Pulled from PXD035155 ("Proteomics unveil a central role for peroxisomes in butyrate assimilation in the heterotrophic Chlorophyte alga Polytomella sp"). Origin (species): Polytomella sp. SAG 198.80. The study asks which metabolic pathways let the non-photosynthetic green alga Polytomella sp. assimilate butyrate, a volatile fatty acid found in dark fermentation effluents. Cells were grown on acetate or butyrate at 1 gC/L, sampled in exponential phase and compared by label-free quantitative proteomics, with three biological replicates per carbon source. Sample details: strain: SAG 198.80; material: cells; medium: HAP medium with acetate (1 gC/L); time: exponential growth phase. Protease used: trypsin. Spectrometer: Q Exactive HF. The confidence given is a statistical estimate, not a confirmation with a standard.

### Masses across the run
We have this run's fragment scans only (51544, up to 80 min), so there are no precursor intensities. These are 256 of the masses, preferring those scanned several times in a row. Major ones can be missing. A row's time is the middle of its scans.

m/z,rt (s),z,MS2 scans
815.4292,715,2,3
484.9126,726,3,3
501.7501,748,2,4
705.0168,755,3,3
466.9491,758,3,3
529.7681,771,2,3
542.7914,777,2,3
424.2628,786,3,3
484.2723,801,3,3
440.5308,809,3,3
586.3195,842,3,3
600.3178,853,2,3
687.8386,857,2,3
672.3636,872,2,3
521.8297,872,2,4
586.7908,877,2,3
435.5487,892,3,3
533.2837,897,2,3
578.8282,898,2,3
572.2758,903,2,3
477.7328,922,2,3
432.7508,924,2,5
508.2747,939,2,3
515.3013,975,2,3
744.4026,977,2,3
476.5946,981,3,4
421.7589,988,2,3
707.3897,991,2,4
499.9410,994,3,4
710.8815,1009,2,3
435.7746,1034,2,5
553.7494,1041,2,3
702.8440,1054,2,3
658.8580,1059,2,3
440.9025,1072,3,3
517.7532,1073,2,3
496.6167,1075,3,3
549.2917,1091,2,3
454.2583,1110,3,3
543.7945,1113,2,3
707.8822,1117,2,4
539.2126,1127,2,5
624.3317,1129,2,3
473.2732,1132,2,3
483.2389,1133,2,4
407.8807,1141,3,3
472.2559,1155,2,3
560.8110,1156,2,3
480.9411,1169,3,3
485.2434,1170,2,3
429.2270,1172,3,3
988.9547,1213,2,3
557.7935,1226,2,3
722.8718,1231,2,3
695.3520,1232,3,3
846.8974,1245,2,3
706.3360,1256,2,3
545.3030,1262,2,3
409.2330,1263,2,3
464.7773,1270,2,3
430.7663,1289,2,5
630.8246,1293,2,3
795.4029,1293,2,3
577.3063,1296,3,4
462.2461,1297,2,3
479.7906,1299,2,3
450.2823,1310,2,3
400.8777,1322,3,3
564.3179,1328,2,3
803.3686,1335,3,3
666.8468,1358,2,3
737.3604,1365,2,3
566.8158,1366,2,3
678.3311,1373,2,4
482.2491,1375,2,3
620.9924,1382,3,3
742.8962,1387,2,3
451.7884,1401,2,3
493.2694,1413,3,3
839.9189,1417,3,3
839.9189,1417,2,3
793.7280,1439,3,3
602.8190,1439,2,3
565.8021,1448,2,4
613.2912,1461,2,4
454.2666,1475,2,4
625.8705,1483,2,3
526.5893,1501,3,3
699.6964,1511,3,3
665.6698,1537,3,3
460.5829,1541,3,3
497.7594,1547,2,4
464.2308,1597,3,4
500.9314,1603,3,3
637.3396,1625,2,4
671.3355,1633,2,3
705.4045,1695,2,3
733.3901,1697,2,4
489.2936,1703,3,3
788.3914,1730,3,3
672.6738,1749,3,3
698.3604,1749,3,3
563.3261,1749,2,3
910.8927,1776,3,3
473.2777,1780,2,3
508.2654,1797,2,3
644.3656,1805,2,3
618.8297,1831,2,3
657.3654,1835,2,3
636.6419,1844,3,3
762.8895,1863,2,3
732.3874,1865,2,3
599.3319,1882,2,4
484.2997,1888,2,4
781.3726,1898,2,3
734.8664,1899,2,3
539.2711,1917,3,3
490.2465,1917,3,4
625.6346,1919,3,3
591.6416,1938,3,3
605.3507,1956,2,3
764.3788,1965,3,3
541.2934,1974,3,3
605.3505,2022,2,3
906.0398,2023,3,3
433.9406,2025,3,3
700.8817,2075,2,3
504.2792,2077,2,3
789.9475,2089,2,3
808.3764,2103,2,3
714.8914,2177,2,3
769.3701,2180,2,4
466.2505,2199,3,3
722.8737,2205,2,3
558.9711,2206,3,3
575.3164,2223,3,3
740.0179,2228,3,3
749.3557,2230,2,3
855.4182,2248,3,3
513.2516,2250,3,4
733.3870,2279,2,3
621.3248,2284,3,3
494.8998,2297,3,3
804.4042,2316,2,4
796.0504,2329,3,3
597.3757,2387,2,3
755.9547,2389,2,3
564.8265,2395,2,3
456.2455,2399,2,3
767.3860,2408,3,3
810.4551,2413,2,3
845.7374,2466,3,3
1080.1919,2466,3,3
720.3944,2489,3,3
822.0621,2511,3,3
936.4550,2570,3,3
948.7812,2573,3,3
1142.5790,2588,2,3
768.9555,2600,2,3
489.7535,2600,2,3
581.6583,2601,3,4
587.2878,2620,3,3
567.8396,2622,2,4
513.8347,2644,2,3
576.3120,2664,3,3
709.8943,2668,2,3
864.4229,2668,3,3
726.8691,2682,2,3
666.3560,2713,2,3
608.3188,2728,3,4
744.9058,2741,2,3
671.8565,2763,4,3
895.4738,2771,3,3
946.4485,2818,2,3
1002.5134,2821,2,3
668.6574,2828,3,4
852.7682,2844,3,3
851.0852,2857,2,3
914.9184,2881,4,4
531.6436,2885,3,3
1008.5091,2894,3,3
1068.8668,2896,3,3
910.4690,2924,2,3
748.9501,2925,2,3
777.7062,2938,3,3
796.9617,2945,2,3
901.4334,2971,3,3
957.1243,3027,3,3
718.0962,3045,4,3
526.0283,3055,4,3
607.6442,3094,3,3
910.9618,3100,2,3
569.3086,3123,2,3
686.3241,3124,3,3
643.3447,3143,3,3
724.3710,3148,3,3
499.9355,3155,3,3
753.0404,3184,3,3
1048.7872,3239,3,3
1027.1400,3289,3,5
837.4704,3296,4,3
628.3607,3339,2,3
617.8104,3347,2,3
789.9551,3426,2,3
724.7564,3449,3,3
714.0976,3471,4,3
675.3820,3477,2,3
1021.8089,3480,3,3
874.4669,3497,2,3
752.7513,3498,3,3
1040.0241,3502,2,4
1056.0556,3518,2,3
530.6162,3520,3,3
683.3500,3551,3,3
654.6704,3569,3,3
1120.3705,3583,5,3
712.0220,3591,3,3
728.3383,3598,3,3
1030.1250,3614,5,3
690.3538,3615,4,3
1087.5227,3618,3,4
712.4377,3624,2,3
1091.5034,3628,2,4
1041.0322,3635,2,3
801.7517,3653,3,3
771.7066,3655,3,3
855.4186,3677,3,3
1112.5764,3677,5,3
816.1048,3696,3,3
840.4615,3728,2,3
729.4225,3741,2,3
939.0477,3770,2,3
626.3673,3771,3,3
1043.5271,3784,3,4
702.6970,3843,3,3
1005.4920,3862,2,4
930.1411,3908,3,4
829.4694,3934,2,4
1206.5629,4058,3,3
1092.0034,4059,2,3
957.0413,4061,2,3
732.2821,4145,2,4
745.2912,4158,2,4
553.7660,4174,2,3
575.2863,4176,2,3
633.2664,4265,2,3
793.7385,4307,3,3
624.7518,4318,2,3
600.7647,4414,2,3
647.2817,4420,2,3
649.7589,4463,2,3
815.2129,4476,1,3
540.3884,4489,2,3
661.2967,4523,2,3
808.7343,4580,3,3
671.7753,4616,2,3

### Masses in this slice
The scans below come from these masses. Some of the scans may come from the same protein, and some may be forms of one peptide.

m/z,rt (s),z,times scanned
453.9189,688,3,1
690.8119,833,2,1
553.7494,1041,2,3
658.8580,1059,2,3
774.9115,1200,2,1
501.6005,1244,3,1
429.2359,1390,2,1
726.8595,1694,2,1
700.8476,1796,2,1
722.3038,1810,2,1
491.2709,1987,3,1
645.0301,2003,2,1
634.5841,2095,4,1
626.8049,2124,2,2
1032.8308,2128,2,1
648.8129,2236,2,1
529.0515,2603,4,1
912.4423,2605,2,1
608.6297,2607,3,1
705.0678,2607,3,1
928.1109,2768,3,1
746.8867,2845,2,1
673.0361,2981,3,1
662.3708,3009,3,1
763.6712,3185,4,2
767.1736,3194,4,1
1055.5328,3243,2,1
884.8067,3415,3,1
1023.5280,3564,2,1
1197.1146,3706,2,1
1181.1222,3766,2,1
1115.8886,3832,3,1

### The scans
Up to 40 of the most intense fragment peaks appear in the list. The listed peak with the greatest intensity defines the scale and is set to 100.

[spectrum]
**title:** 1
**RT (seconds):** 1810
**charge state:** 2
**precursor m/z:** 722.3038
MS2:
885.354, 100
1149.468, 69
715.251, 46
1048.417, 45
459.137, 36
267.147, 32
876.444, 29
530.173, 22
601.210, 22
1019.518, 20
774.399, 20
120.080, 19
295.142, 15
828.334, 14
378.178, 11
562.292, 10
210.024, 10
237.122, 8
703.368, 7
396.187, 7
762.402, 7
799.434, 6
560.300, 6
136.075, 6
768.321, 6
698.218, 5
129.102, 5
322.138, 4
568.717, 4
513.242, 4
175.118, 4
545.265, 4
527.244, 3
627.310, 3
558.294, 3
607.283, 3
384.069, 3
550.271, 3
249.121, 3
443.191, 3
Fragment assignments: nothing assigned
Call: unknown

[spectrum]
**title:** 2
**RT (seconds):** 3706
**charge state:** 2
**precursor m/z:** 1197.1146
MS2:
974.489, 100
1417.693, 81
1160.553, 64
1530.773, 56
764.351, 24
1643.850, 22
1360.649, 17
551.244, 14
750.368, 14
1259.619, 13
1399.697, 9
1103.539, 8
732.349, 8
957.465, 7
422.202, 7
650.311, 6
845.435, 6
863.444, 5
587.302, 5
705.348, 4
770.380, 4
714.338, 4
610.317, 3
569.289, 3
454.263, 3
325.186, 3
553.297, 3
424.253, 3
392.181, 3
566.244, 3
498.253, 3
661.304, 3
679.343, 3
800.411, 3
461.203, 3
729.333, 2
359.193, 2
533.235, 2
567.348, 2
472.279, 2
Fragment assignments: {"y3": 422.202, "y4": 551.244, "y5": 650.311, "y6": 764.351, "y8": 974.489, "y9": 1103.539, "y10": 1160.553, "y11": 1259.619, "y12": 1360.649, "y13": 1417.693, "y14": 1530.773, "y15": 1643.850, "b3": 392.181, "b5": 566.244, "b7": 750.368, "b8": 863.444, "y4-H2O": 533.235, "y8-NH3": 957.465, "y13-H2O": 1399.697, "b4-H2O": 461.203, "b7-H2O": 732.349, "b8-H2O": 845.435, "internal PIN": 325.186, "internal SSLA": 359.193, "internal PINV": 424.253, "internal PINVE": 553.297, "internal PINVEG": 610.317}
Call: YDLSSLAILGTVGEPINVEGW[Dioxidation]K, probability 90%
Source protein: Acetyl-coenzyme A synthetase (PPAR00522_LOCUS11893, A0A6U0VSC6, Polytomella parva)

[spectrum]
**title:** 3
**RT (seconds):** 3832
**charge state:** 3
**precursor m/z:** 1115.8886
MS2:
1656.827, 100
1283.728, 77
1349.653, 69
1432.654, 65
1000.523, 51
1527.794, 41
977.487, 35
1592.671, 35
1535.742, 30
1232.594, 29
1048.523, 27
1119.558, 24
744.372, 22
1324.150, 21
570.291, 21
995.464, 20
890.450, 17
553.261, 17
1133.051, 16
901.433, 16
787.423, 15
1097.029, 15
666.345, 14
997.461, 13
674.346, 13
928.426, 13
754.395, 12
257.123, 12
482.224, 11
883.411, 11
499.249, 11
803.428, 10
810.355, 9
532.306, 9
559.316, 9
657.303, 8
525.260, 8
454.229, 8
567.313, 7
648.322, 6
Fragment assignments: {"y6": 532.306, "y9": 803.428, "y10": 890.450, "y11": 977.487, "y12": 1048.523, "y13": 1119.558, "y15": 1349.653, "y17": 1535.742, "b3": 257.123, "b5": 499.249, "b6": 570.291, "b8": 754.395, "b5-NH3": 482.224, "b6-NH3": 553.261, "b7-NH3": 666.345}
Call: AANLEALAESLAIDYHQSVETAASSAEAAATAAK, probability 90%
Source protein: Uncharacterized protein (PPAR00522_LOCUS5645, A0A7S0UY56, Polytomella parva)

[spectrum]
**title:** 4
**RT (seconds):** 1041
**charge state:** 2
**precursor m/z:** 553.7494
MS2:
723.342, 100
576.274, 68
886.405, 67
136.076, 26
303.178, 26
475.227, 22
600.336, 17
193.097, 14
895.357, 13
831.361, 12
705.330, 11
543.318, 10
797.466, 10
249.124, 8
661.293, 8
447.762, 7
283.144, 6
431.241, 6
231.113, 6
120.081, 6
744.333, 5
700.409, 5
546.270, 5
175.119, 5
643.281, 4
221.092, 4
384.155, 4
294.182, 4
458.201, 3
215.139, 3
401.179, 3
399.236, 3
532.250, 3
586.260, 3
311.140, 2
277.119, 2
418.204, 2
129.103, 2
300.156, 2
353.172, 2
Fragment assignments: {"y1": 175.119, "y3": 303.178, "y4": 418.204, "y5": 475.227, "y6": 576.274, "y7": 723.342, "y8": 886.405, "b2": 221.092, "b3": 384.155, "y4-NH3": 401.179, "y5-NH3": 458.201, "y7-H2O": 705.330, "y7-H2O 2+": 353.172, "a2": 193.097, "internal FT-H2O": 231.113, "internal FT": 249.124, "internal YF-CO": 283.144, "internal YF": 311.140, "Imm-F": 120.081, "Imm-Y": 136.076}
Call: GYYFTGDGAR, probability 99%
Source protein: Acetyl-coenzyme A synthetase (PPAR00522_LOCUS11893, A0A6U0VSC6, Polytomella parva)
Likely co-fragmented peptide: EFLEGANSM[Oxidation]DDHFK, 3+, precursor 552.57. Ions: b2 277.119, y2 294.182, y3 431.241, y4 546.270, y5 661.293, y7 895.357

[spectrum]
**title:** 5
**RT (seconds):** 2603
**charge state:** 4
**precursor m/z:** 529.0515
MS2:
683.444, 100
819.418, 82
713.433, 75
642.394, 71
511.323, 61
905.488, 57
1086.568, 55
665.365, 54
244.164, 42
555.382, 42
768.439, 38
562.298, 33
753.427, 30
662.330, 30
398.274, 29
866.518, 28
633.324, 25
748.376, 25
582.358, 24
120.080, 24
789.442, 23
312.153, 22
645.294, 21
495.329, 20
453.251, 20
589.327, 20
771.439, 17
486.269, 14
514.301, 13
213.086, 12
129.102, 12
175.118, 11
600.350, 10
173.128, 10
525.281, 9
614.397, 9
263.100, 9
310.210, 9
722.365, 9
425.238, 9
Fragment assignments: {"y2": 244.164, "y5": 511.323, "y6": 582.358, "y7": 768.439, "y8": 905.488, "y8 2+": 453.251, "y12 2+": 665.365, "b4": 398.274, "b5": 495.329, "b6": 642.394, "b7": 713.433, "y1-H2O": 129.102, "a6": 614.397, "internal PD": 213.086, "internal PDV": 312.153, "internal PDVI": 425.238, "internal PDVIH": 562.298, "internal PDVIHW": 748.376, "Imm-F": 120.080}
Call: KVIGPFAAPDVIHWAPGLPK, probability 99%
Source protein: Acetyl-coenzyme A synthetase (PPAR00522_LOCUS11893, A0A6U0VSC6, Polytomella parva)

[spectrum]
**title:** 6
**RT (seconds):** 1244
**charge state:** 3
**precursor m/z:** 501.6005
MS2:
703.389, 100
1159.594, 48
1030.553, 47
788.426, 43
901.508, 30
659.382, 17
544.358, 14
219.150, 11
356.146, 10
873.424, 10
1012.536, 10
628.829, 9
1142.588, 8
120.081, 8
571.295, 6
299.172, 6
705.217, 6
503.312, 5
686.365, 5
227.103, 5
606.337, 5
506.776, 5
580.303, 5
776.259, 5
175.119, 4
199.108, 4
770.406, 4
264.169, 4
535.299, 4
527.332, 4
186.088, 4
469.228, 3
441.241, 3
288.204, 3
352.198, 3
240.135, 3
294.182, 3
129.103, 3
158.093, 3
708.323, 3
Fragment assignments: {"y1": 175.119, "y2": 288.204, "y4": 544.358, "y5": 659.382, "y6": 788.426, "y7": 901.508, "y8": 1030.553, "y9": 1159.594, "y9 2+": 580.303, "y10 2+": 628.829, "y1-NH3": 158.093, "y4-NH3": 527.332, "y4-NH3 2+": 264.169, "y8-H2O": 1012.536, "y8-H2O 2+": 506.776, "y9-H2O 2+": 571.295, "a2": 219.150, "internal PE-CO": 199.108, "internal PE": 227.103, "internal PEE": 356.146, "internal PEEI": 469.228, "Imm-F": 120.081}
Call: FVPEEIEDQKLR, probability 99%
Source protein: Mitochondrial-processing peptidase subunit alpha (PPAR00522_LOCUS2556, A0A7S0UQ24, Polytomella parva)

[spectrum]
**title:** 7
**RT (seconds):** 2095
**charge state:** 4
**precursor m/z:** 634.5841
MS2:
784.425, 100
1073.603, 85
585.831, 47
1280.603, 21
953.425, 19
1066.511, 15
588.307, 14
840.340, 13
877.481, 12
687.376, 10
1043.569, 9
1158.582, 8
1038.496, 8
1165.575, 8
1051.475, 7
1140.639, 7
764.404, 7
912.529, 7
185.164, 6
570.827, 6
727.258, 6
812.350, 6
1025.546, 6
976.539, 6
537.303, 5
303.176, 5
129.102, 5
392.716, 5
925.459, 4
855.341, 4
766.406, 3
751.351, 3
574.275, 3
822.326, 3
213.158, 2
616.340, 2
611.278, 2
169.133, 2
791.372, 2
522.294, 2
Fragment assignments: nothing assigned
Call: no reliable match

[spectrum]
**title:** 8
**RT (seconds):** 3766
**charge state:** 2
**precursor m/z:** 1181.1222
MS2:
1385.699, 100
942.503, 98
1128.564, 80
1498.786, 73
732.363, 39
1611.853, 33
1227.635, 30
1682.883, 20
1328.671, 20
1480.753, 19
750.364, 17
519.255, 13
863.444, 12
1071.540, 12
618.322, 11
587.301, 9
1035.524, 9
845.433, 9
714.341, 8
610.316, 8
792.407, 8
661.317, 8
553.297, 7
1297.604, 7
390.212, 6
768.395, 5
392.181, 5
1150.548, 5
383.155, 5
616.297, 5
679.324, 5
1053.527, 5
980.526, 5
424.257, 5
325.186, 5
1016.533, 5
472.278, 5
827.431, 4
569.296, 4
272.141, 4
Against scan 2, this peptide measures about 31.98 Da lighter. Shared peaks include scan 2's b3, b7 and b8. Shifted by that mass: scan 2's y3 to 390.212, y4 to 519.255, y5 to 618.322, y6 to 732.363, y8 to 942.503.
Fragment assignments: {"y3": 390.212, "y4": 519.255, "y5": 618.322, "y6": 732.363, "y8": 942.503, "y9": 1071.540, "y10": 1128.564, "y11": 1227.635, "y12": 1328.671, "y13": 1385.699, "y14": 1498.786, "y15": 1611.853, "y16": 1682.883, "b3": 392.181, "b6": 679.324, "b7": 750.364, "b8": 863.444, "y7-H2O": 827.431, "y9-H2O": 1053.527, "y14-H2O": 1480.753, "b6-H2O": 661.317, "b8-H2O": 845.433, "internal PIN": 325.186, "internal PINV": 424.257, "internal PINVE": 553.297, "internal PINVEG": 610.316}
Call: YDLSSLAILGTVGEPINVEGWK, probability 99%
Source protein: Acetyl-coenzyme A synthetase (PPAR00522_LOCUS11893, A0A6U0VSC6, Polytomella parva)

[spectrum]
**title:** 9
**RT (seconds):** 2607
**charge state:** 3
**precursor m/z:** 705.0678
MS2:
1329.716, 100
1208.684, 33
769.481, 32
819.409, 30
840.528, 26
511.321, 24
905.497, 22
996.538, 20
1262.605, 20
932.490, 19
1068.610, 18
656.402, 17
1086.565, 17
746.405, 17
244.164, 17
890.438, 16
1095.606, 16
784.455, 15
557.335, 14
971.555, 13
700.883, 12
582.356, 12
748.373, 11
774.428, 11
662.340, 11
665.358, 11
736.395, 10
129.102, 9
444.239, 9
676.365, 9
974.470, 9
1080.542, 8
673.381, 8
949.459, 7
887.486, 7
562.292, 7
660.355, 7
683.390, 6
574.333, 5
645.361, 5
Same neutral mass as scan 5, in a different charge state and at about the same time. Shared peaks include scan 5's y2, y5, y6, y8 and y12 2+.
Fragment assignments: {"y2": 244.164, "y5": 511.321, "y6": 582.356, "y8": 905.497, "y12": 1329.716, "y12 2+": 665.358, "y13 2+": 700.883, "y14 2+": 736.395, "b8": 784.455, "b10": 996.538, "b11": 1095.606, "b12": 1208.684, "b13 2+": 673.381, "y1-H2O": 129.102, "internal PDVIH": 562.292, "internal PDVIHW": 748.373}
Call: KVIGPFAAPDVIHWAPGLPK, probability 99%
Source protein: Acetyl-coenzyme A synthetase (PPAR00522_LOCUS11893, A0A6U0VSC6, Polytomella parva)

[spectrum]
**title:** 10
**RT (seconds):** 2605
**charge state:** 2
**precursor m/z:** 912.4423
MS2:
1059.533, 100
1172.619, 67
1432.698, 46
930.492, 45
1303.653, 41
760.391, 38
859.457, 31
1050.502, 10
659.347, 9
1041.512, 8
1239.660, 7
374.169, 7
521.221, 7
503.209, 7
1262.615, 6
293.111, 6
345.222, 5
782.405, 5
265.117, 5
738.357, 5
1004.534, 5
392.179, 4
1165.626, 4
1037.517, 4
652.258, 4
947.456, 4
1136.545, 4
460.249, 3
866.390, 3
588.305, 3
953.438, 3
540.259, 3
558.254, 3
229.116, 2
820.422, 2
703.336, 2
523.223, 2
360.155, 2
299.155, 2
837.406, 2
Fragment assignments: {"y3": 345.222, "y4": 460.249, "y5": 588.305, "y6": 659.347, "y7": 760.391, "y8": 859.457, "y9": 930.492, "y10": 1059.533, "y11": 1172.619, "y12": 1303.653, "y13": 1432.698, "b2": 293.111, "b3": 392.179, "b4": 521.221, "b5": 652.258, "b3-H2O": 374.169, "b4-H2O": 503.209, "a2": 265.117, "internal VE": 229.116, "internal VEM": 360.155}
Call: EYVEMIEAVTAQDVAR, probability 99%
Source protein: Mitochondrial-processing peptidase subunit alpha (PPAR00522_LOCUS2556, A0A7S0UQ24, Polytomella parva)

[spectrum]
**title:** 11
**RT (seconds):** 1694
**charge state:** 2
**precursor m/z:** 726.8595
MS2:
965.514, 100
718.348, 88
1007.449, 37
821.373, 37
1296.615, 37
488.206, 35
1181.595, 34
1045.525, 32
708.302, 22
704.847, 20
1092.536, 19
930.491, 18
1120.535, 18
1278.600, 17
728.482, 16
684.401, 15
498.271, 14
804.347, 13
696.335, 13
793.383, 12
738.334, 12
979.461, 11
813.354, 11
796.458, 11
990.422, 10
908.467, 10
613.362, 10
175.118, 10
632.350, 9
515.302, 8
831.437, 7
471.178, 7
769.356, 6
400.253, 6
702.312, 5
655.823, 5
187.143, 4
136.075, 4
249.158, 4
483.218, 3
Fragment assignments: {"y1": 175.118, "y5": 632.350, "y8": 965.514, "y10": 1181.595, "y11": 1296.615, "b4": 488.206, "b7": 821.373, "b8": 1007.449, "b9": 1120.535, "b11": 1278.600, "b4-NH3": 471.178, "b7-NH3": 804.347, "b8-NH3": 990.422, "a7": 793.383, "a8": 979.461, "a9": 1092.536, "parent-NH3 2+": 718.348, "Imm-Y": 136.075}
Call: RDTDGYIWITGR, probability 99%
Source protein: Acetyl-coenzyme A synthetase (PPAR00522_LOCUS11893, A0A6U0VSC6, Polytomella parva)

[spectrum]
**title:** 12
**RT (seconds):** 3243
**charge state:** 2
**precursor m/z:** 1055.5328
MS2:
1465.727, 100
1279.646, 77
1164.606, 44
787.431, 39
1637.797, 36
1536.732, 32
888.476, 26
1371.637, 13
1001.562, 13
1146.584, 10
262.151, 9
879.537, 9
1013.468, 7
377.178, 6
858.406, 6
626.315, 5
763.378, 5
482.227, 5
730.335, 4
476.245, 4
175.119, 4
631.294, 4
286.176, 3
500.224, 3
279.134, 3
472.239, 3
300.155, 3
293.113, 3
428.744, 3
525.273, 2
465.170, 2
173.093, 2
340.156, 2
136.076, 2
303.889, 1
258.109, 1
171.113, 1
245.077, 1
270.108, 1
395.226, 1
Fragment assignments: {"y1": 175.119, "y3": 377.178, "y4": 476.245, "y7": 787.431, "y8": 888.476, "y9": 1001.562, "y11": 1279.646, "y12": 1465.727, "b2": 173.093, "b3": 286.176, "b5": 472.239, "b7-H2O": 626.315, "internal LAD": 300.155, "Imm-Y": 136.076}
Call: TALADTAWDYLTPTLVSDR with an M+1 precursor, probability 98%
Source protein: Uncharacterized protein (PPAR00522_LOCUS18247, A0A7S0VDN0, Polytomella parva)

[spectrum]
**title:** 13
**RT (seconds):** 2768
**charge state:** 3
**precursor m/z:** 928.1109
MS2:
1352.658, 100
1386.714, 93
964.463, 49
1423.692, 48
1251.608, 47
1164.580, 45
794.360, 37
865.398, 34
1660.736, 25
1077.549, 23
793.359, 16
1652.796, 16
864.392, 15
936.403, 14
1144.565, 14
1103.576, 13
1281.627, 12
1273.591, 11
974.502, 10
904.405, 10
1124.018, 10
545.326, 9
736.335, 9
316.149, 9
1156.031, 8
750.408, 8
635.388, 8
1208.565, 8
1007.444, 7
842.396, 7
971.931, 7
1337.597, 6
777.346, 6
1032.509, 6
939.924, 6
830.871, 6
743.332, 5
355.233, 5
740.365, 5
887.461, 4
Fragment assignments: {"y5": 635.388, "y6": 750.408, "y7": 887.461, "y8": 974.502, "y10": 1208.565, "y11": 1337.597, "y16 2+": 936.403, "y17 2+": 971.931, "y18 2+": 1007.444, "y21 2+": 1156.031, "y10-CH4SO": 1144.565, "y15-CH4SO": 1660.736, "y16-CH4SO 2+": 904.405, "y17-CH4SO 2+": 939.924}
Call: LLGSTPSLAAFGDNTESM[Oxidation]SHDLLFSR, probability 90%
Source protein: Mitochondrial-processing peptidase subunit alpha (PPAR00522_LOCUS2556, A0A7S0UQ24, Polytomella parva)

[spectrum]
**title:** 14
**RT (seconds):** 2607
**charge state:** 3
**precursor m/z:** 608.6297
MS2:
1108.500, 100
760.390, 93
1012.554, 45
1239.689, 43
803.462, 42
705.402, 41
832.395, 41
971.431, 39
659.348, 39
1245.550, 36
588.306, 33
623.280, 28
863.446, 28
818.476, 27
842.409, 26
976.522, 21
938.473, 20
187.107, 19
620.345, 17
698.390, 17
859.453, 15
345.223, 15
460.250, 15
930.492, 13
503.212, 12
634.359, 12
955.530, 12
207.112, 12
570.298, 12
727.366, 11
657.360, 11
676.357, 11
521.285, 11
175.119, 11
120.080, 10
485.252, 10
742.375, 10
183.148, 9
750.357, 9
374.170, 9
The same neutral mass as scan 10, at another charge and at about the same time. The peaks in common include that scan's y3, y4, y5, y6, y7, y8 and y9.
Fragment assignments: {"y1": 175.119, "y3": 345.223, "y4": 460.250, "y5": 588.306, "y6": 659.348, "y7": 760.390, "y8": 859.453, "y9": 930.492, "y5-H2O": 570.298, "y7-H2O": 742.375, "b3-H2O": 374.170, "b4-H2O": 503.212}
Call: EYVEMIEAVTAQDVAR, probability 99%
Source protein: Mitochondrial-processing peptidase subunit alpha (PPAR00522_LOCUS2556, A0A7S0UQ24, Polytomella parva)

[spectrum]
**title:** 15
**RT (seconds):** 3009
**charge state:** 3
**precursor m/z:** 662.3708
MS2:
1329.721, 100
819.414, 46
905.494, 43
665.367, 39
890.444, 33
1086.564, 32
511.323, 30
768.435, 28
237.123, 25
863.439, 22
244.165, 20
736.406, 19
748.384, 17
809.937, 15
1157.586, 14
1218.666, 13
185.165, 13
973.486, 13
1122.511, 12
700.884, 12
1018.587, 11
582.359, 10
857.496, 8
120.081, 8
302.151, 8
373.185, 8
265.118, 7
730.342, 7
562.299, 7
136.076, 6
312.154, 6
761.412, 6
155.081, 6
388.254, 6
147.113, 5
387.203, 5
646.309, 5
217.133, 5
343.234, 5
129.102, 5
Relative to scan 5, the neutral mass is about 128.09 Da lighter. Shared peaks include that scan's y2, y5, y6, y7, y8 and y12 2+.
Fragment assignments: {"y1": 147.113, "y2": 244.165, "y5": 511.323, "y6": 582.359, "y7": 768.435, "y8": 905.494, "y9": 1018.587, "y12": 1329.721, "y12 2+": 665.367, "y13 2+": 700.884, "y14 2+": 736.406, "y15 2+": 809.937, "y1-H2O": 129.102, "a2": 185.165, "internal GP": 155.081, "internal GPF": 302.151, "internal PDV": 312.154, "internal GPFA": 373.185, "internal PFAA": 387.203, "internal PDVIH": 562.299, "Imm-F": 120.081}
Call: VIGPFAAPDVIHWAPGLPK, probability 99%
Source protein: Acetyl-coenzyme A synthetase (PPAR00522_LOCUS11893, A0A6U0VSC6, Polytomella parva)

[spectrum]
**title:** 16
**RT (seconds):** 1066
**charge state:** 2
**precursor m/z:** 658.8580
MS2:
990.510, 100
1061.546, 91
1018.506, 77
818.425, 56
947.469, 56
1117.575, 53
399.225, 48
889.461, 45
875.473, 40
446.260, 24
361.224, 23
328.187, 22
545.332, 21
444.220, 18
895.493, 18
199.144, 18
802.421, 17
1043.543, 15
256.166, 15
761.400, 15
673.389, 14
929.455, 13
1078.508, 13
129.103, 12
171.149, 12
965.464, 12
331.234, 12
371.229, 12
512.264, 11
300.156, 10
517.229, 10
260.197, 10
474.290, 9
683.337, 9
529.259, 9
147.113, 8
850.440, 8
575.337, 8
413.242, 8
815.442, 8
Fragment assignments: {"y1": 147.113, "y4": 474.290, "y5": 545.332, "y6": 673.389, "y8": 889.461, "y9": 990.510, "y10": 1061.546, "b3": 256.166, "y1-H2O": 129.103, "y10-H2O": 1043.543, "internal LVD": 328.187, "internal ALVD": 399.225}
Call: AALATSEQALVDK, probability 99%
Source protein: Uncharacterized protein (PPAR00522_LOCUS5645, A0A7S0UY56, Polytomella parva)

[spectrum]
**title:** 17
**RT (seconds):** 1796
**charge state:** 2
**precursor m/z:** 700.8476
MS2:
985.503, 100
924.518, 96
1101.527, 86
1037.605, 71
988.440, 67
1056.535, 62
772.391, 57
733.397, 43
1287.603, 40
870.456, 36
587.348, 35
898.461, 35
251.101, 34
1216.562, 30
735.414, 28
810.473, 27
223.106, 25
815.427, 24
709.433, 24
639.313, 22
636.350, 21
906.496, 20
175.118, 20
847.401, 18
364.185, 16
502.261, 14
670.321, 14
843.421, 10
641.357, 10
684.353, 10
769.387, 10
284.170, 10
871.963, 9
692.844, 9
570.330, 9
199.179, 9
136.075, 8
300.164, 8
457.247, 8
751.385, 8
Fragment assignments: {"y1": 175.118, "y6": 636.350, "y7": 735.414, "y8": 898.461, "y9": 985.503, "y10": 1056.535, "y11": 1216.562, "y12": 1287.603, "Imm-Y": 136.075}
Call: IAC[Carbamidomethyl]ASYVSFAGVR, probability 99%
Source protein: Uncharacterized protein (PPAR00522_LOCUS10385, A0A7S0UXA4, Polytomella parva)

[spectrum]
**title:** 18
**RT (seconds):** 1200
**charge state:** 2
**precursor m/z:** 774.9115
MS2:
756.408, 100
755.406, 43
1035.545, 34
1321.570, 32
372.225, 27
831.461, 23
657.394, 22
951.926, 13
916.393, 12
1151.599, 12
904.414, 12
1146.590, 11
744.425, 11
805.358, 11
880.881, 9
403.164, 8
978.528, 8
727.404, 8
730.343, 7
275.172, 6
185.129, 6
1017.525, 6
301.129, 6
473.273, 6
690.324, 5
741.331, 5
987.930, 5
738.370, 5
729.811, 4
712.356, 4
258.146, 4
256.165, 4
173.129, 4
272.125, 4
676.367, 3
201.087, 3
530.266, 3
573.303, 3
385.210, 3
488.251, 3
Fragment assignments: {"y2": 275.172, "y6": 657.394, "y7": 744.425, "y8": 831.461, "y9": 978.528, "y10": 1035.545, "b2": 185.129, "b3": 256.165, "b4": 385.210, "y2-NH3": 258.146, "y7-NH3": 727.404, "y11-NH3": 1146.590, "y11-H2O 2+": 573.303, "internal SSP": 272.125}
Call: ALAEQGFSSPTAIQK with an M+1 precursor, probability 99%
Source protein: ATP-dependent RNA helicase (PPAR00522_LOCUS10113, A0A7S0YFN9, Polytomella parva)

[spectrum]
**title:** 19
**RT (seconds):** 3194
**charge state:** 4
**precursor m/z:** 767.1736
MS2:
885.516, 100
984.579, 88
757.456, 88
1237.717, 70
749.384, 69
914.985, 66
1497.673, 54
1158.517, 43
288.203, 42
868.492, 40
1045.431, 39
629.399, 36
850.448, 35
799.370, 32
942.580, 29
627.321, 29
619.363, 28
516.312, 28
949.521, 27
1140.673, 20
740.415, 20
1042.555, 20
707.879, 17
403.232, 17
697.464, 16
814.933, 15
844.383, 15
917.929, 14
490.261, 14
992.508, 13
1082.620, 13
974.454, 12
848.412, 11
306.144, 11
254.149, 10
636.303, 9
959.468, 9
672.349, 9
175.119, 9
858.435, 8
Fragment assignments: {"y1": 175.119, "y2": 288.203, "y3": 403.232, "y4": 516.312, "y5": 629.399, "y6": 757.456, "y7": 885.516, "y8": 984.579, "y10": 1140.673, "y11": 1237.717, "y11 2+": 619.363, "b6": 672.349, "b13 2+": 707.879, "b15 2+": 814.933, "b16 2+": 850.448, "b17 2+": 914.985, "y7-NH3": 868.492, "b3-H2O": 254.149, "b14-H2O 2+": 749.384}
Call: IASK[Methyl]EEKELGDISTLAEPGVVQQLIDLR, probability 20%; else IASKEE[Methyl]KELGDISTLAEPGVVQQLIDLR, probability 20%; else IASKE[Methyl]EKELGDISTLAEPGVVQQLIDLR, probability 20%; else IASKEEKELGD[Methyl]ISTLAEPGVVQQLIDLR, probability 10%; else anything else, probability 30%
The peaks do not settle the modification site.
Source protein: Acetyl-coenzyme A synthetase (PPAR00522_LOCUS11893, A0A6U0VSC6, Polytomella parva), if the peptide is right

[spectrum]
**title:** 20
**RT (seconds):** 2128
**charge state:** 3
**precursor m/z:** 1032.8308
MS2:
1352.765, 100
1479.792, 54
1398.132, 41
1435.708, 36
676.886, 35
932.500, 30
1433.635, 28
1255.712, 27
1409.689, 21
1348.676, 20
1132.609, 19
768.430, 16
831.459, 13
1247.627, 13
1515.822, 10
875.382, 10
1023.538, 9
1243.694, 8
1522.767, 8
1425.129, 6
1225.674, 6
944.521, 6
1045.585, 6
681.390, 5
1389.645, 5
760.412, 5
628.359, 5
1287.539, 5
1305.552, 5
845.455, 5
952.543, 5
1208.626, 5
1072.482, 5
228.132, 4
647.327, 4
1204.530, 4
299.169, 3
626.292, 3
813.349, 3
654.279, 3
Fragment assignments: {"y5": 647.327, "y6": 760.412, "y7": 831.459, "y8": 932.500, "y9": 1045.585, "y10": 1132.609, "y11": 1247.627, "y12": 1348.676, "y13": 1435.708, "y28 2+": 1398.132, "y29 2+": 1433.635, "b2": 228.132, "b3": 299.169, "y29-NH3 2+": 1425.129}
Call: VQAPSSSSHPSSSSSSSASTDSLTALEETLR with an M+3 precursor, probability 90%
Source protein: Uncharacterized protein (PPAR00522_LOCUS18247, A0A7S0VDN0, Polytomella parva)

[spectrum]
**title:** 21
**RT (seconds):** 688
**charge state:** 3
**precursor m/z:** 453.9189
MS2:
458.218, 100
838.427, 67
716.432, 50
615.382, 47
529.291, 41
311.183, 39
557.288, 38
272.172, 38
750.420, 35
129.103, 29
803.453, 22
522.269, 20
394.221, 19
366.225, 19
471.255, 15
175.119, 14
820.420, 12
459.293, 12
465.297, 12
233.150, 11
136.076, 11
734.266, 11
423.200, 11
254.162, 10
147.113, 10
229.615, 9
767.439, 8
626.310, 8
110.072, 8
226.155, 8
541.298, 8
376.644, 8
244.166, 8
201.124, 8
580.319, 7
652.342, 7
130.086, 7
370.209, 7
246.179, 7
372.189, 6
Fragment assignments: {"y1": 147.113, "y2": 246.179, "y6": 716.432, "y7": 803.453, "b5": 557.288, "y1-H2O": 129.103, "y1-NH3": 130.086, "y4-NH3": 458.218, "y4-NH3 2+": 229.615, "y9-H2O 2+": 522.269, "b6-H2O": 626.310, "b7-H2O 2+": 370.209, "a5": 529.291, "internal LKDN": 471.255}
Call: KGIEESLKDNVK, probability 90%
Source protein: Uncharacterized protein (PPAR00522_LOCUS5645, A0A7S0UY56, Polytomella parva)

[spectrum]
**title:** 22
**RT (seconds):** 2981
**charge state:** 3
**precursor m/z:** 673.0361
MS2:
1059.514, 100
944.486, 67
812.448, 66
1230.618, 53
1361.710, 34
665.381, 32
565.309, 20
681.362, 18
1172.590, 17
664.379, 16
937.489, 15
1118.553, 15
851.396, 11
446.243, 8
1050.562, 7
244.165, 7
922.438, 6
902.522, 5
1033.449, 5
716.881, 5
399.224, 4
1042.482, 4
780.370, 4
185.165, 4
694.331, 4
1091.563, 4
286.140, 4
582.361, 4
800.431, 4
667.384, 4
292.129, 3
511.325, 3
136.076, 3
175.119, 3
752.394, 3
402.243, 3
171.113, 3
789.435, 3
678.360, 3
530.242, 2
Compared with scan 15, the neutral mass is about 32.00 Da heavier. Shared peaks include scan 15's y2, y5 and y6. Shifted by that mass, divided by the ion's charge: scan 15's y7 to 800.431, y8 to 937.489, y9 to 1050.562, y12 to 1361.710, y12 2+ to 681.362.
Fragment assignments: {"y2": 244.165, "y5": 511.325, "y6": 582.361, "y7": 800.431, "y8": 937.489, "y9": 1050.562, "y12": 1361.710, "y12 2+": 681.362, "y13 2+": 716.881, "y14 2+": 752.394, "a2": 185.165}
Call: VIGPFAAPDVIHW[Dioxidation]APGLPK, probability 90%
Source protein: Acetyl-coenzyme A synthetase (PPAR00522_LOCUS11893, A0A6U0VSC6, Polytomella parva)

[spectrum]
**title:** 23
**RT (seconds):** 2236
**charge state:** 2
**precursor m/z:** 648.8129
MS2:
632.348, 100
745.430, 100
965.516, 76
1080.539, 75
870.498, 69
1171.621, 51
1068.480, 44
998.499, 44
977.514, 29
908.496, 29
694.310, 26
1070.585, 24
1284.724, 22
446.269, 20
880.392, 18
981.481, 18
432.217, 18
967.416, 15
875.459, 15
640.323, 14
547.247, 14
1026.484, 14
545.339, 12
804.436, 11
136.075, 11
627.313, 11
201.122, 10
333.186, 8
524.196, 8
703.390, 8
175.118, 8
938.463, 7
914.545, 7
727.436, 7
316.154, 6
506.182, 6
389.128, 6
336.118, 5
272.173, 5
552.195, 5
Against scan 11, the neutral mass is about 156.09 Da lighter. The peaks in common include scan 11's y1, y5 and y8.
Fragment assignments: {"y1": 175.118, "y3": 333.186, "y4": 446.269, "y5": 632.348, "y6": 745.430, "y7": 908.496, "y8": 965.516, "y9": 1080.539, "b4": 389.128, "b5": 552.195, "a5": 524.196, "internal DGY": 336.118, "Imm-Y": 136.075}
Call: DTDGYIWITGR, probability 99%
Source protein: Acetyl-coenzyme A synthetase (PPAR00522_LOCUS11893, A0A6U0VSC6, Polytomella parva)

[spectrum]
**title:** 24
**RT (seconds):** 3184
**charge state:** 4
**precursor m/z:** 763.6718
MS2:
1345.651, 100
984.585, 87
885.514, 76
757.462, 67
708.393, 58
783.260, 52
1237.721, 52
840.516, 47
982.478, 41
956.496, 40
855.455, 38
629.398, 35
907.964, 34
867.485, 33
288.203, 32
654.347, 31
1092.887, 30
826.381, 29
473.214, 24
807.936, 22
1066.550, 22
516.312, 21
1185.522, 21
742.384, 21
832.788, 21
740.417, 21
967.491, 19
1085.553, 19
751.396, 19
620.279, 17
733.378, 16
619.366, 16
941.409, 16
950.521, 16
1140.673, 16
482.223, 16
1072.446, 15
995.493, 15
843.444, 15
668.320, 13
Fragment assignments: {"y2": 288.203, "y4": 516.312, "y5": 629.398, "y6": 757.462, "y7": 885.514, "y8": 984.585, "y10": 1140.673, "y11": 1237.721, "y11 2+": 619.366, "b14 2+": 751.396, "b15 2+": 807.936, "b16 2+": 843.444, "b17 2+": 907.964, "b18 2+": 956.496, "y6-NH3": 740.417, "b14-H2O 2+": 742.384}
Call: IASKEEKELGDISTLAEPGVVQQLIDLR, probability 90%
Source protein: Acetyl-coenzyme A synthetase (PPAR00522_LOCUS11893, A0A6U0VSC6, Polytomella parva)

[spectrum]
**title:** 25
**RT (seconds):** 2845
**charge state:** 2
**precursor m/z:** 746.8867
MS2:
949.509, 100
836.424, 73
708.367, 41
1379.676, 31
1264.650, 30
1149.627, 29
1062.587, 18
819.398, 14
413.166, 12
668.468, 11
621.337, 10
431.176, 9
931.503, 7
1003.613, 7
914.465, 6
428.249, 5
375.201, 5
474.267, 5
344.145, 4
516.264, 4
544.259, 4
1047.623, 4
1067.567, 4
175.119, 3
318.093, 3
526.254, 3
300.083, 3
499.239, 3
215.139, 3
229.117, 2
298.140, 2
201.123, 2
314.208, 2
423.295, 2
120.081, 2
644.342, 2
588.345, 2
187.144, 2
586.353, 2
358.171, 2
Fragment assignments: {"y1": 175.119, "y3": 375.201, "y4": 474.267, "y5": 621.337, "y6": 708.367, "y7": 836.424, "y8": 949.509, "y9": 1062.587, "y10": 1149.627, "y11": 1264.650, "y12": 1379.676, "b2": 229.117, "b3": 344.145, "b4": 431.176, "b5": 544.259, "y3-NH3": 358.171, "y7-NH3": 819.398, "y8-H2O": 931.503, "b4-H2O": 413.166, "b5-H2O": 526.254, "a2": 201.123, "a5": 516.264, "internal DDS-H2O": 300.083, "internal SLL": 314.208, "internal DDS": 318.093, "Imm-F": 120.081}
Call: IDDSLLQSFVAER, probability 99%
Source protein: Mitochondrial-processing peptidase subunit alpha (PPAR00522_LOCUS2556, A0A7S0UQ24, Polytomella parva)

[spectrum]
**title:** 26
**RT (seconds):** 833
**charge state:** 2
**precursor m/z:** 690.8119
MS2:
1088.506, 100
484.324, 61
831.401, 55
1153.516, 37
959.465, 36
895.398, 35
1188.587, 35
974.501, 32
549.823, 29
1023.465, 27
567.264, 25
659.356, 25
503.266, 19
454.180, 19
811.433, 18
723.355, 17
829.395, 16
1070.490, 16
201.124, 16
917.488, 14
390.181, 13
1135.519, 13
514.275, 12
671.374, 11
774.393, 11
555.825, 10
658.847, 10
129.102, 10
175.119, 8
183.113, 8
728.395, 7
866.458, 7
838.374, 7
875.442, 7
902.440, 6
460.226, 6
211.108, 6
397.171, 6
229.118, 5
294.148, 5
Fragment assignments: {"y2": 294.148, "y3": 454.180, "y4": 567.264, "y6": 723.355, "y7": 838.374, "y8": 895.398, "y10": 1023.465, "b2": 229.118, "y1-H2O": 129.102, "y3-CH4SO": 390.181, "y4-CH4SO": 503.266, "y6-CH4SO": 659.356, "y8-CH4SO": 831.401, "y9-CH4SO": 902.440, "y10-CH4SO": 959.465, "y11-CH4SO": 1088.506, "b2-H2O": 211.108, "b4-H2O": 397.171, "a2": 201.124}
Call: EVEGAGDGVLC[Carbamidomethyl]M[Oxidation]K, probability 99%
Source protein: Acetyl-coenzyme A synthetase (PPAR00522_LOCUS11893, A0A6U0VSC6, Polytomella parva)

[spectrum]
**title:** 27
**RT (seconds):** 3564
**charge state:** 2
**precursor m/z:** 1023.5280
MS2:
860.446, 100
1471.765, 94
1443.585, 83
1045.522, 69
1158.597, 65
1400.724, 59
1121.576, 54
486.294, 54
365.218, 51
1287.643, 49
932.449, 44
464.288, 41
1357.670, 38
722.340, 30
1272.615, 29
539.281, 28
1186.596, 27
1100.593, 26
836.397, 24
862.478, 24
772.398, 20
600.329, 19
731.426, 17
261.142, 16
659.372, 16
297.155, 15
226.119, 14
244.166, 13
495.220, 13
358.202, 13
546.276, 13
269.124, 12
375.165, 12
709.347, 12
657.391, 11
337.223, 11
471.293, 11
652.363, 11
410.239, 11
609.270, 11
Fragment assignments: {"y2": 244.166, "y3": 358.202, "y4": 471.293, "y6": 657.391, "y7": 772.398, "y8": 932.449, "y9": 1045.522, "y10": 1158.597, "y11": 1287.643, "y12": 1400.724, "y13": 1471.765, "internal PQALEI": 652.363}
Call: TFTPQALEILC[Carbamidomethyl]DSVLNPK, probability 99%
Source protein: Mitochondrial-processing peptidase subunit alpha (PPAR00522_LOCUS2556, A0A7S0UQ24, Polytomella parva)

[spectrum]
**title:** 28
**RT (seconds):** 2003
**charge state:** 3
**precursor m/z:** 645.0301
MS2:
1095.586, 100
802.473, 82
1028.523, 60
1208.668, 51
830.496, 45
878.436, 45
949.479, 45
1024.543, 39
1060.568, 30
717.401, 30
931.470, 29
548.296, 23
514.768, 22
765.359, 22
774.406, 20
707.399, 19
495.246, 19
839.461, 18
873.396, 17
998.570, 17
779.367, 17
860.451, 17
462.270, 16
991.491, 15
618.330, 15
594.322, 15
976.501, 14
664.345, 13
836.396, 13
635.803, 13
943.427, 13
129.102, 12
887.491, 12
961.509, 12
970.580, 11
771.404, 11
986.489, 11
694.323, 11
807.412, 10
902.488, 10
Fragment assignments: {"y8": 839.461, "y10": 1024.543, "y11": 1095.586, "y11 2+": 548.296, "y12": 1208.668, "y1-H2O": 129.102, "b6-H2O": 594.322, "b7-H2O": 707.399}
Call: QLGVDVLIAGQTHQAAALK, probability 60%; else anything else, probability 40%
Source protein: Vacuolar protein sorting-associated protein 29 (PPAR00522_LOCUS4067, A0A7S0Y9F8, Polytomella parva), if the peptide is right

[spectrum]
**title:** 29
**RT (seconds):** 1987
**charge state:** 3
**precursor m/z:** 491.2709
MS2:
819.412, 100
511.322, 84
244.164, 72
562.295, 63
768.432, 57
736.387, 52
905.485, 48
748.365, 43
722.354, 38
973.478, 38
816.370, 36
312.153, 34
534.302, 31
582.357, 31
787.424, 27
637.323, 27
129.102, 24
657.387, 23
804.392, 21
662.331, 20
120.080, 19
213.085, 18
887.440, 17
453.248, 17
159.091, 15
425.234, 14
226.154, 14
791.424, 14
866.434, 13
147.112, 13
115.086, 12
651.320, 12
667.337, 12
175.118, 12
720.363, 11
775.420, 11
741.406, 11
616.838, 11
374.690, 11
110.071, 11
Compared with scan 15, this peptide measures about 513.30 Da lighter. Recurring here: scan 15's y1, y2, y5, y6, y7 and y8.
Fragment assignments: {"y1": 147.112, "y2": 244.164, "y5": 511.322, "y6": 582.357, "y7": 768.432, "y8": 905.485, "y8 2+": 453.248, "y11 2+": 616.838, "y1-H2O": 129.102, "y2-H2O": 226.154, "a2": 115.086, "internal PDV": 312.153, "internal PDVI": 425.234, "internal PDVIH": 562.295, "Imm-H": 110.071, "Imm-W": 159.091}
Call: AAPDVIHWAPGLPK, probability 99%
Source protein: Acetyl-coenzyme A synthetase (PPAR00522_LOCUS11893, A0A6U0VSC6, Polytomella parva)

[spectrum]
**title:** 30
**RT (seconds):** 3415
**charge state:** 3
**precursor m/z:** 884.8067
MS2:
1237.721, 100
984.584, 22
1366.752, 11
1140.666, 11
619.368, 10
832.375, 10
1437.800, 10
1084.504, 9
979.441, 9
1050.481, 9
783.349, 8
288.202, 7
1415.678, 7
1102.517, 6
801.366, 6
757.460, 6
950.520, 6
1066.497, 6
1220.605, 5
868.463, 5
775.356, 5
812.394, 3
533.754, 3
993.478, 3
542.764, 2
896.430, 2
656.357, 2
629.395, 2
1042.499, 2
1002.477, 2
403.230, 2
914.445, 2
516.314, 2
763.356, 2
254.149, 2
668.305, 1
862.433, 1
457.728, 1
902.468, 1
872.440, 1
Compared with scan 24, this peptide measures about 399.26 Da lighter. The peaks in common include that scan's y2, y4, y5, y6, y8, y10, y11 and y11 2+.
Fragment assignments: {"y2": 288.202, "y3": 403.230, "y4": 516.314, "y5": 629.395, "y6": 757.460, "y8": 984.584, "y10": 1140.666, "y11": 1237.721, "y11 2+": 619.368, "y12": 1366.752, "y13": 1437.800, "b7": 801.366, "b8": 914.445, "b8 2+": 457.728, "b10": 1102.517, "b13": 1415.678, "b7-H2O": 783.349, "b8-H2O": 896.430, "b10-H2O": 1084.504, "b10-H2O 2+": 542.764, "internal PGV": 254.149}
Call: EEKELGDISTLAEPGVVQQLIDLR, probability 99%
Source protein: Acetyl-coenzyme A synthetase (PPAR00522_LOCUS11893, A0A6U0VSC6, Polytomella parva)

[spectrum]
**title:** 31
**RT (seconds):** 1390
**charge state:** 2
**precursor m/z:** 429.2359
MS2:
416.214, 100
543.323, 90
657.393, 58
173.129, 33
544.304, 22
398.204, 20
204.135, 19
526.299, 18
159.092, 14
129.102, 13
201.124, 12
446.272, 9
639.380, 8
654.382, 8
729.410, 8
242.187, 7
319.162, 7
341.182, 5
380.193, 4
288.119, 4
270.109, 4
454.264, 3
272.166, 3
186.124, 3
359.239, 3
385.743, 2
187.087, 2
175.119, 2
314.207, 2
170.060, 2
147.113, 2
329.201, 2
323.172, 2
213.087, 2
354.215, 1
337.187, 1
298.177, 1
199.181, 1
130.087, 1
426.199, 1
Fragment assignments: {"y1": 175.119, "y3": 359.239, "y4": 446.272, "y5": 543.323, "y5 2+": 272.166, "y6": 729.410, "y5-NH3": 526.299, "internal PSL": 298.177, "Imm-W": 159.092}
Call: GAWPSLAR, probability 99%
Source protein: Acetyl-coenzyme A synthetase (PPAR00522_LOCUS11893, A0A6U0VSC6, Polytomella parva)

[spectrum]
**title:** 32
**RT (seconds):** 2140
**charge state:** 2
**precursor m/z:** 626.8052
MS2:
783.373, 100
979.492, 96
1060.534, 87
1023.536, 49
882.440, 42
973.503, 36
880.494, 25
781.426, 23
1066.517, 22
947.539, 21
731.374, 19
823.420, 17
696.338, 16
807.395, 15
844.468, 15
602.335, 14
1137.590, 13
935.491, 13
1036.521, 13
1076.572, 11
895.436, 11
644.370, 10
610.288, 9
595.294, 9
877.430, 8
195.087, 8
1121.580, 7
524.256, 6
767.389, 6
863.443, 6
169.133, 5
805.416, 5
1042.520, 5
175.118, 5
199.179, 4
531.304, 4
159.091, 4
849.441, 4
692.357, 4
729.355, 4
Fragment assignments: {"y1": 175.118, "y3": 524.256, "y4": 595.294, "y5": 696.338, "y6": 783.373, "y7": 882.440, "y8": 979.492, "y9": 1066.517, "b7": 729.355, "Imm-W": 159.091}
Call: WSPVSTAWYR, probability 99%
Source protein: Plastid-encoded RNA polymerase subunit alpha (PPAR00522_LOCUS12992, A0A7S0YLZ4, Polytomella parva)

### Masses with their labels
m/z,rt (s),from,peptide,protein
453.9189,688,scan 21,KGIEESLKDNVK,Uncharacterized protein (A0A7S0UY56)
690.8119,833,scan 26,EVEGAGDGVLC[Carbamidomethyl]M[Oxidation]K,Acetyl-coenzyme A synthetase (A0A6U0VSC6)
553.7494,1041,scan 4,GYYFTGDGAR,Acetyl-coenzyme A synthetase (A0A6U0VSC6)
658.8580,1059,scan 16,AALATSEQALVDK,Uncharacterized protein (A0A7S0UY56)
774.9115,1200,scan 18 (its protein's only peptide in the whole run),ALAEQGFSSPTAIQK with an M+1 precursor,ATP-dependent RNA helicase (A0A7S0YFN9) (rests on one peptide)
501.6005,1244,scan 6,FVPEEIEDQKLR,Mitochondrial-processing peptidase subunit alpha (A0A7S0UQ24)
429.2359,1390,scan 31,GAWPSLAR,Acetyl-coenzyme A synthetase (A0A6U0VSC6)
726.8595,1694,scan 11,RDTDGYIWITGR,Acetyl-coenzyme A synthetase (A0A6U0VSC6)
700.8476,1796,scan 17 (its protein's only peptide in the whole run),IAC[Carbamidomethyl]ASYVSFAGVR,Uncharacterized protein (A0A7S0UXA4) (rests on one peptide)
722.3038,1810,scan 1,unassigned,-
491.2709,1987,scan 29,AAPDVIHWAPGLPK,Acetyl-coenzyme A synthetase (A0A6U0VSC6)
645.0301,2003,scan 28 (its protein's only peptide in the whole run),QLGVDVLIAGQTHQAAALK (uncertain),"Vacuolar protein sorting-associated protein 29 (A0A7S0Y9F8), if the peptide is right (rests on one peptide)"
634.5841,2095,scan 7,unassigned,-
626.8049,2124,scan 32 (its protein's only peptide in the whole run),WSPVSTAWYR,Plastid-encoded RNA polymerase subunit alpha (A0A7S0YLZ4) (rests on one peptide)
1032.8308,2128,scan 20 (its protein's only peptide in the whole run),VQAPSSSSHPSSSSSSSASTDSLTALEETLR with an M+3 precursor,Uncharacterized protein (A0A7S0VDN0) (rests on one peptide)
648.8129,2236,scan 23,DTDGYIWITGR,Acetyl-coenzyme A synthetase (A0A6U0VSC6)
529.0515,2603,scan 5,KVIGPFAAPDVIHWAPGLPK,Acetyl-coenzyme A synthetase (A0A6U0VSC6)
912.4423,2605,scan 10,EYVEMIEAVTAQDVAR,Mitochondrial-processing peptidase subunit alpha (A0A7S0UQ24)
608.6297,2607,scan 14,EYVEMIEAVTAQDVAR,Mitochondrial-processing peptidase subunit alpha (A0A7S0UQ24)
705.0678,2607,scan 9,KVIGPFAAPDVIHWAPGLPK,Acetyl-coenzyme A synthetase (A0A6U0VSC6)
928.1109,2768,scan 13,LLGSTPSLAAFGDNTESM[Oxidation]SHDLLFSR,Mitochondrial-processing peptidase subunit alpha (A0A7S0UQ24)
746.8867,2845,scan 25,IDDSLLQSFVAER,Mitochondrial-processing peptidase subunit alpha (A0A7S0UQ24)
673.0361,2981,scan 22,VIGPFAAPDVIHW[Dioxidation]APGLPK,Acetyl-coenzyme A synthetase (A0A6U0VSC6)
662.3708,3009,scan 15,VIGPFAAPDVIHWAPGLPK,Acetyl-coenzyme A synthetase (A0A6U0VSC6)
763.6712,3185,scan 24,IASKEEKELGDISTLAEPGVVQQLIDLR,Acetyl-coenzyme A synthetase (A0A6U0VSC6)
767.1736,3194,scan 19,IASK[Methyl]EEKELGDISTLAEPGVVQQLIDLR (only a guess),"Acetyl-coenzyme A synthetase (A0A6U0VSC6), if the peptide is right"
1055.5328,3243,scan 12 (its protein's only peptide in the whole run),TALADTAWDYLTPTLVSDR with an M+1 precursor,Uncharacterized protein (A0A7S0VDN0) (rests on one peptide)
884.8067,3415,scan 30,EEKELGDISTLAEPGVVQQLIDLR,Acetyl-coenzyme A synthetase (A0A6U0VSC6)
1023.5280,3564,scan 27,TFTPQALEILC[Carbamidomethyl]DSVLNPK,Mitochondrial-processing peptidase subunit alpha (A0A7S0UQ24)
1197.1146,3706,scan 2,YDLSSLAILGTVGEPINVEGW[Dioxidation]K,Acetyl-coenzyme A synthetase (A0A6U0VSC6)
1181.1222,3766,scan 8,YDLSSLAILGTVGEPINVEGWK,Acetyl-coenzyme A synthetase (A0A6U0VSC6)
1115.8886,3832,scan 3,AANLEALAESLAIDYHQSVETAASSAEAAATAAK,Uncharacterized protein (A0A7S0UY56)

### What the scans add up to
- Scans 2, 4, 5, 8, 9, 11, 15, 22, 23, 24, 26, 29, 30 and 31: 11 peptides of Acetyl-coenzyme A synthetase (PPAR00522_LOCUS11893, A0A6U0VSC6, Polytomella parva). These scans cover residues 395-416, 477-497, 516-537, 607-626 and 640-667 of its 669 residues. Scan 19 may belong here too.
- Scans 3, 16 and 21: 3 peptides of Uncharacterized protein (PPAR00522_LOCUS5645, A0A7S0UY56, Polytomella parva). These scans cover residues 174-186, 310-321 and 369-402 of its 619 residues.
- Scans 6, 10, 13, 14, 25 and 27: 5 peptides of Mitochondrial-processing peptidase subunit alpha (PPAR00522_LOCUS2556, A0A7S0UQ24, Polytomella parva). These scans cover residues 157-186, 228-240, 445-460 and 465-490 of its 493 residues.
- Scans 12 and 20: 2 peptides of Uncharacterized protein (PPAR00522_LOCUS18247, A0A7S0VDN0, Polytomella parva). These scans cover residues 76-125 of its 618 residues.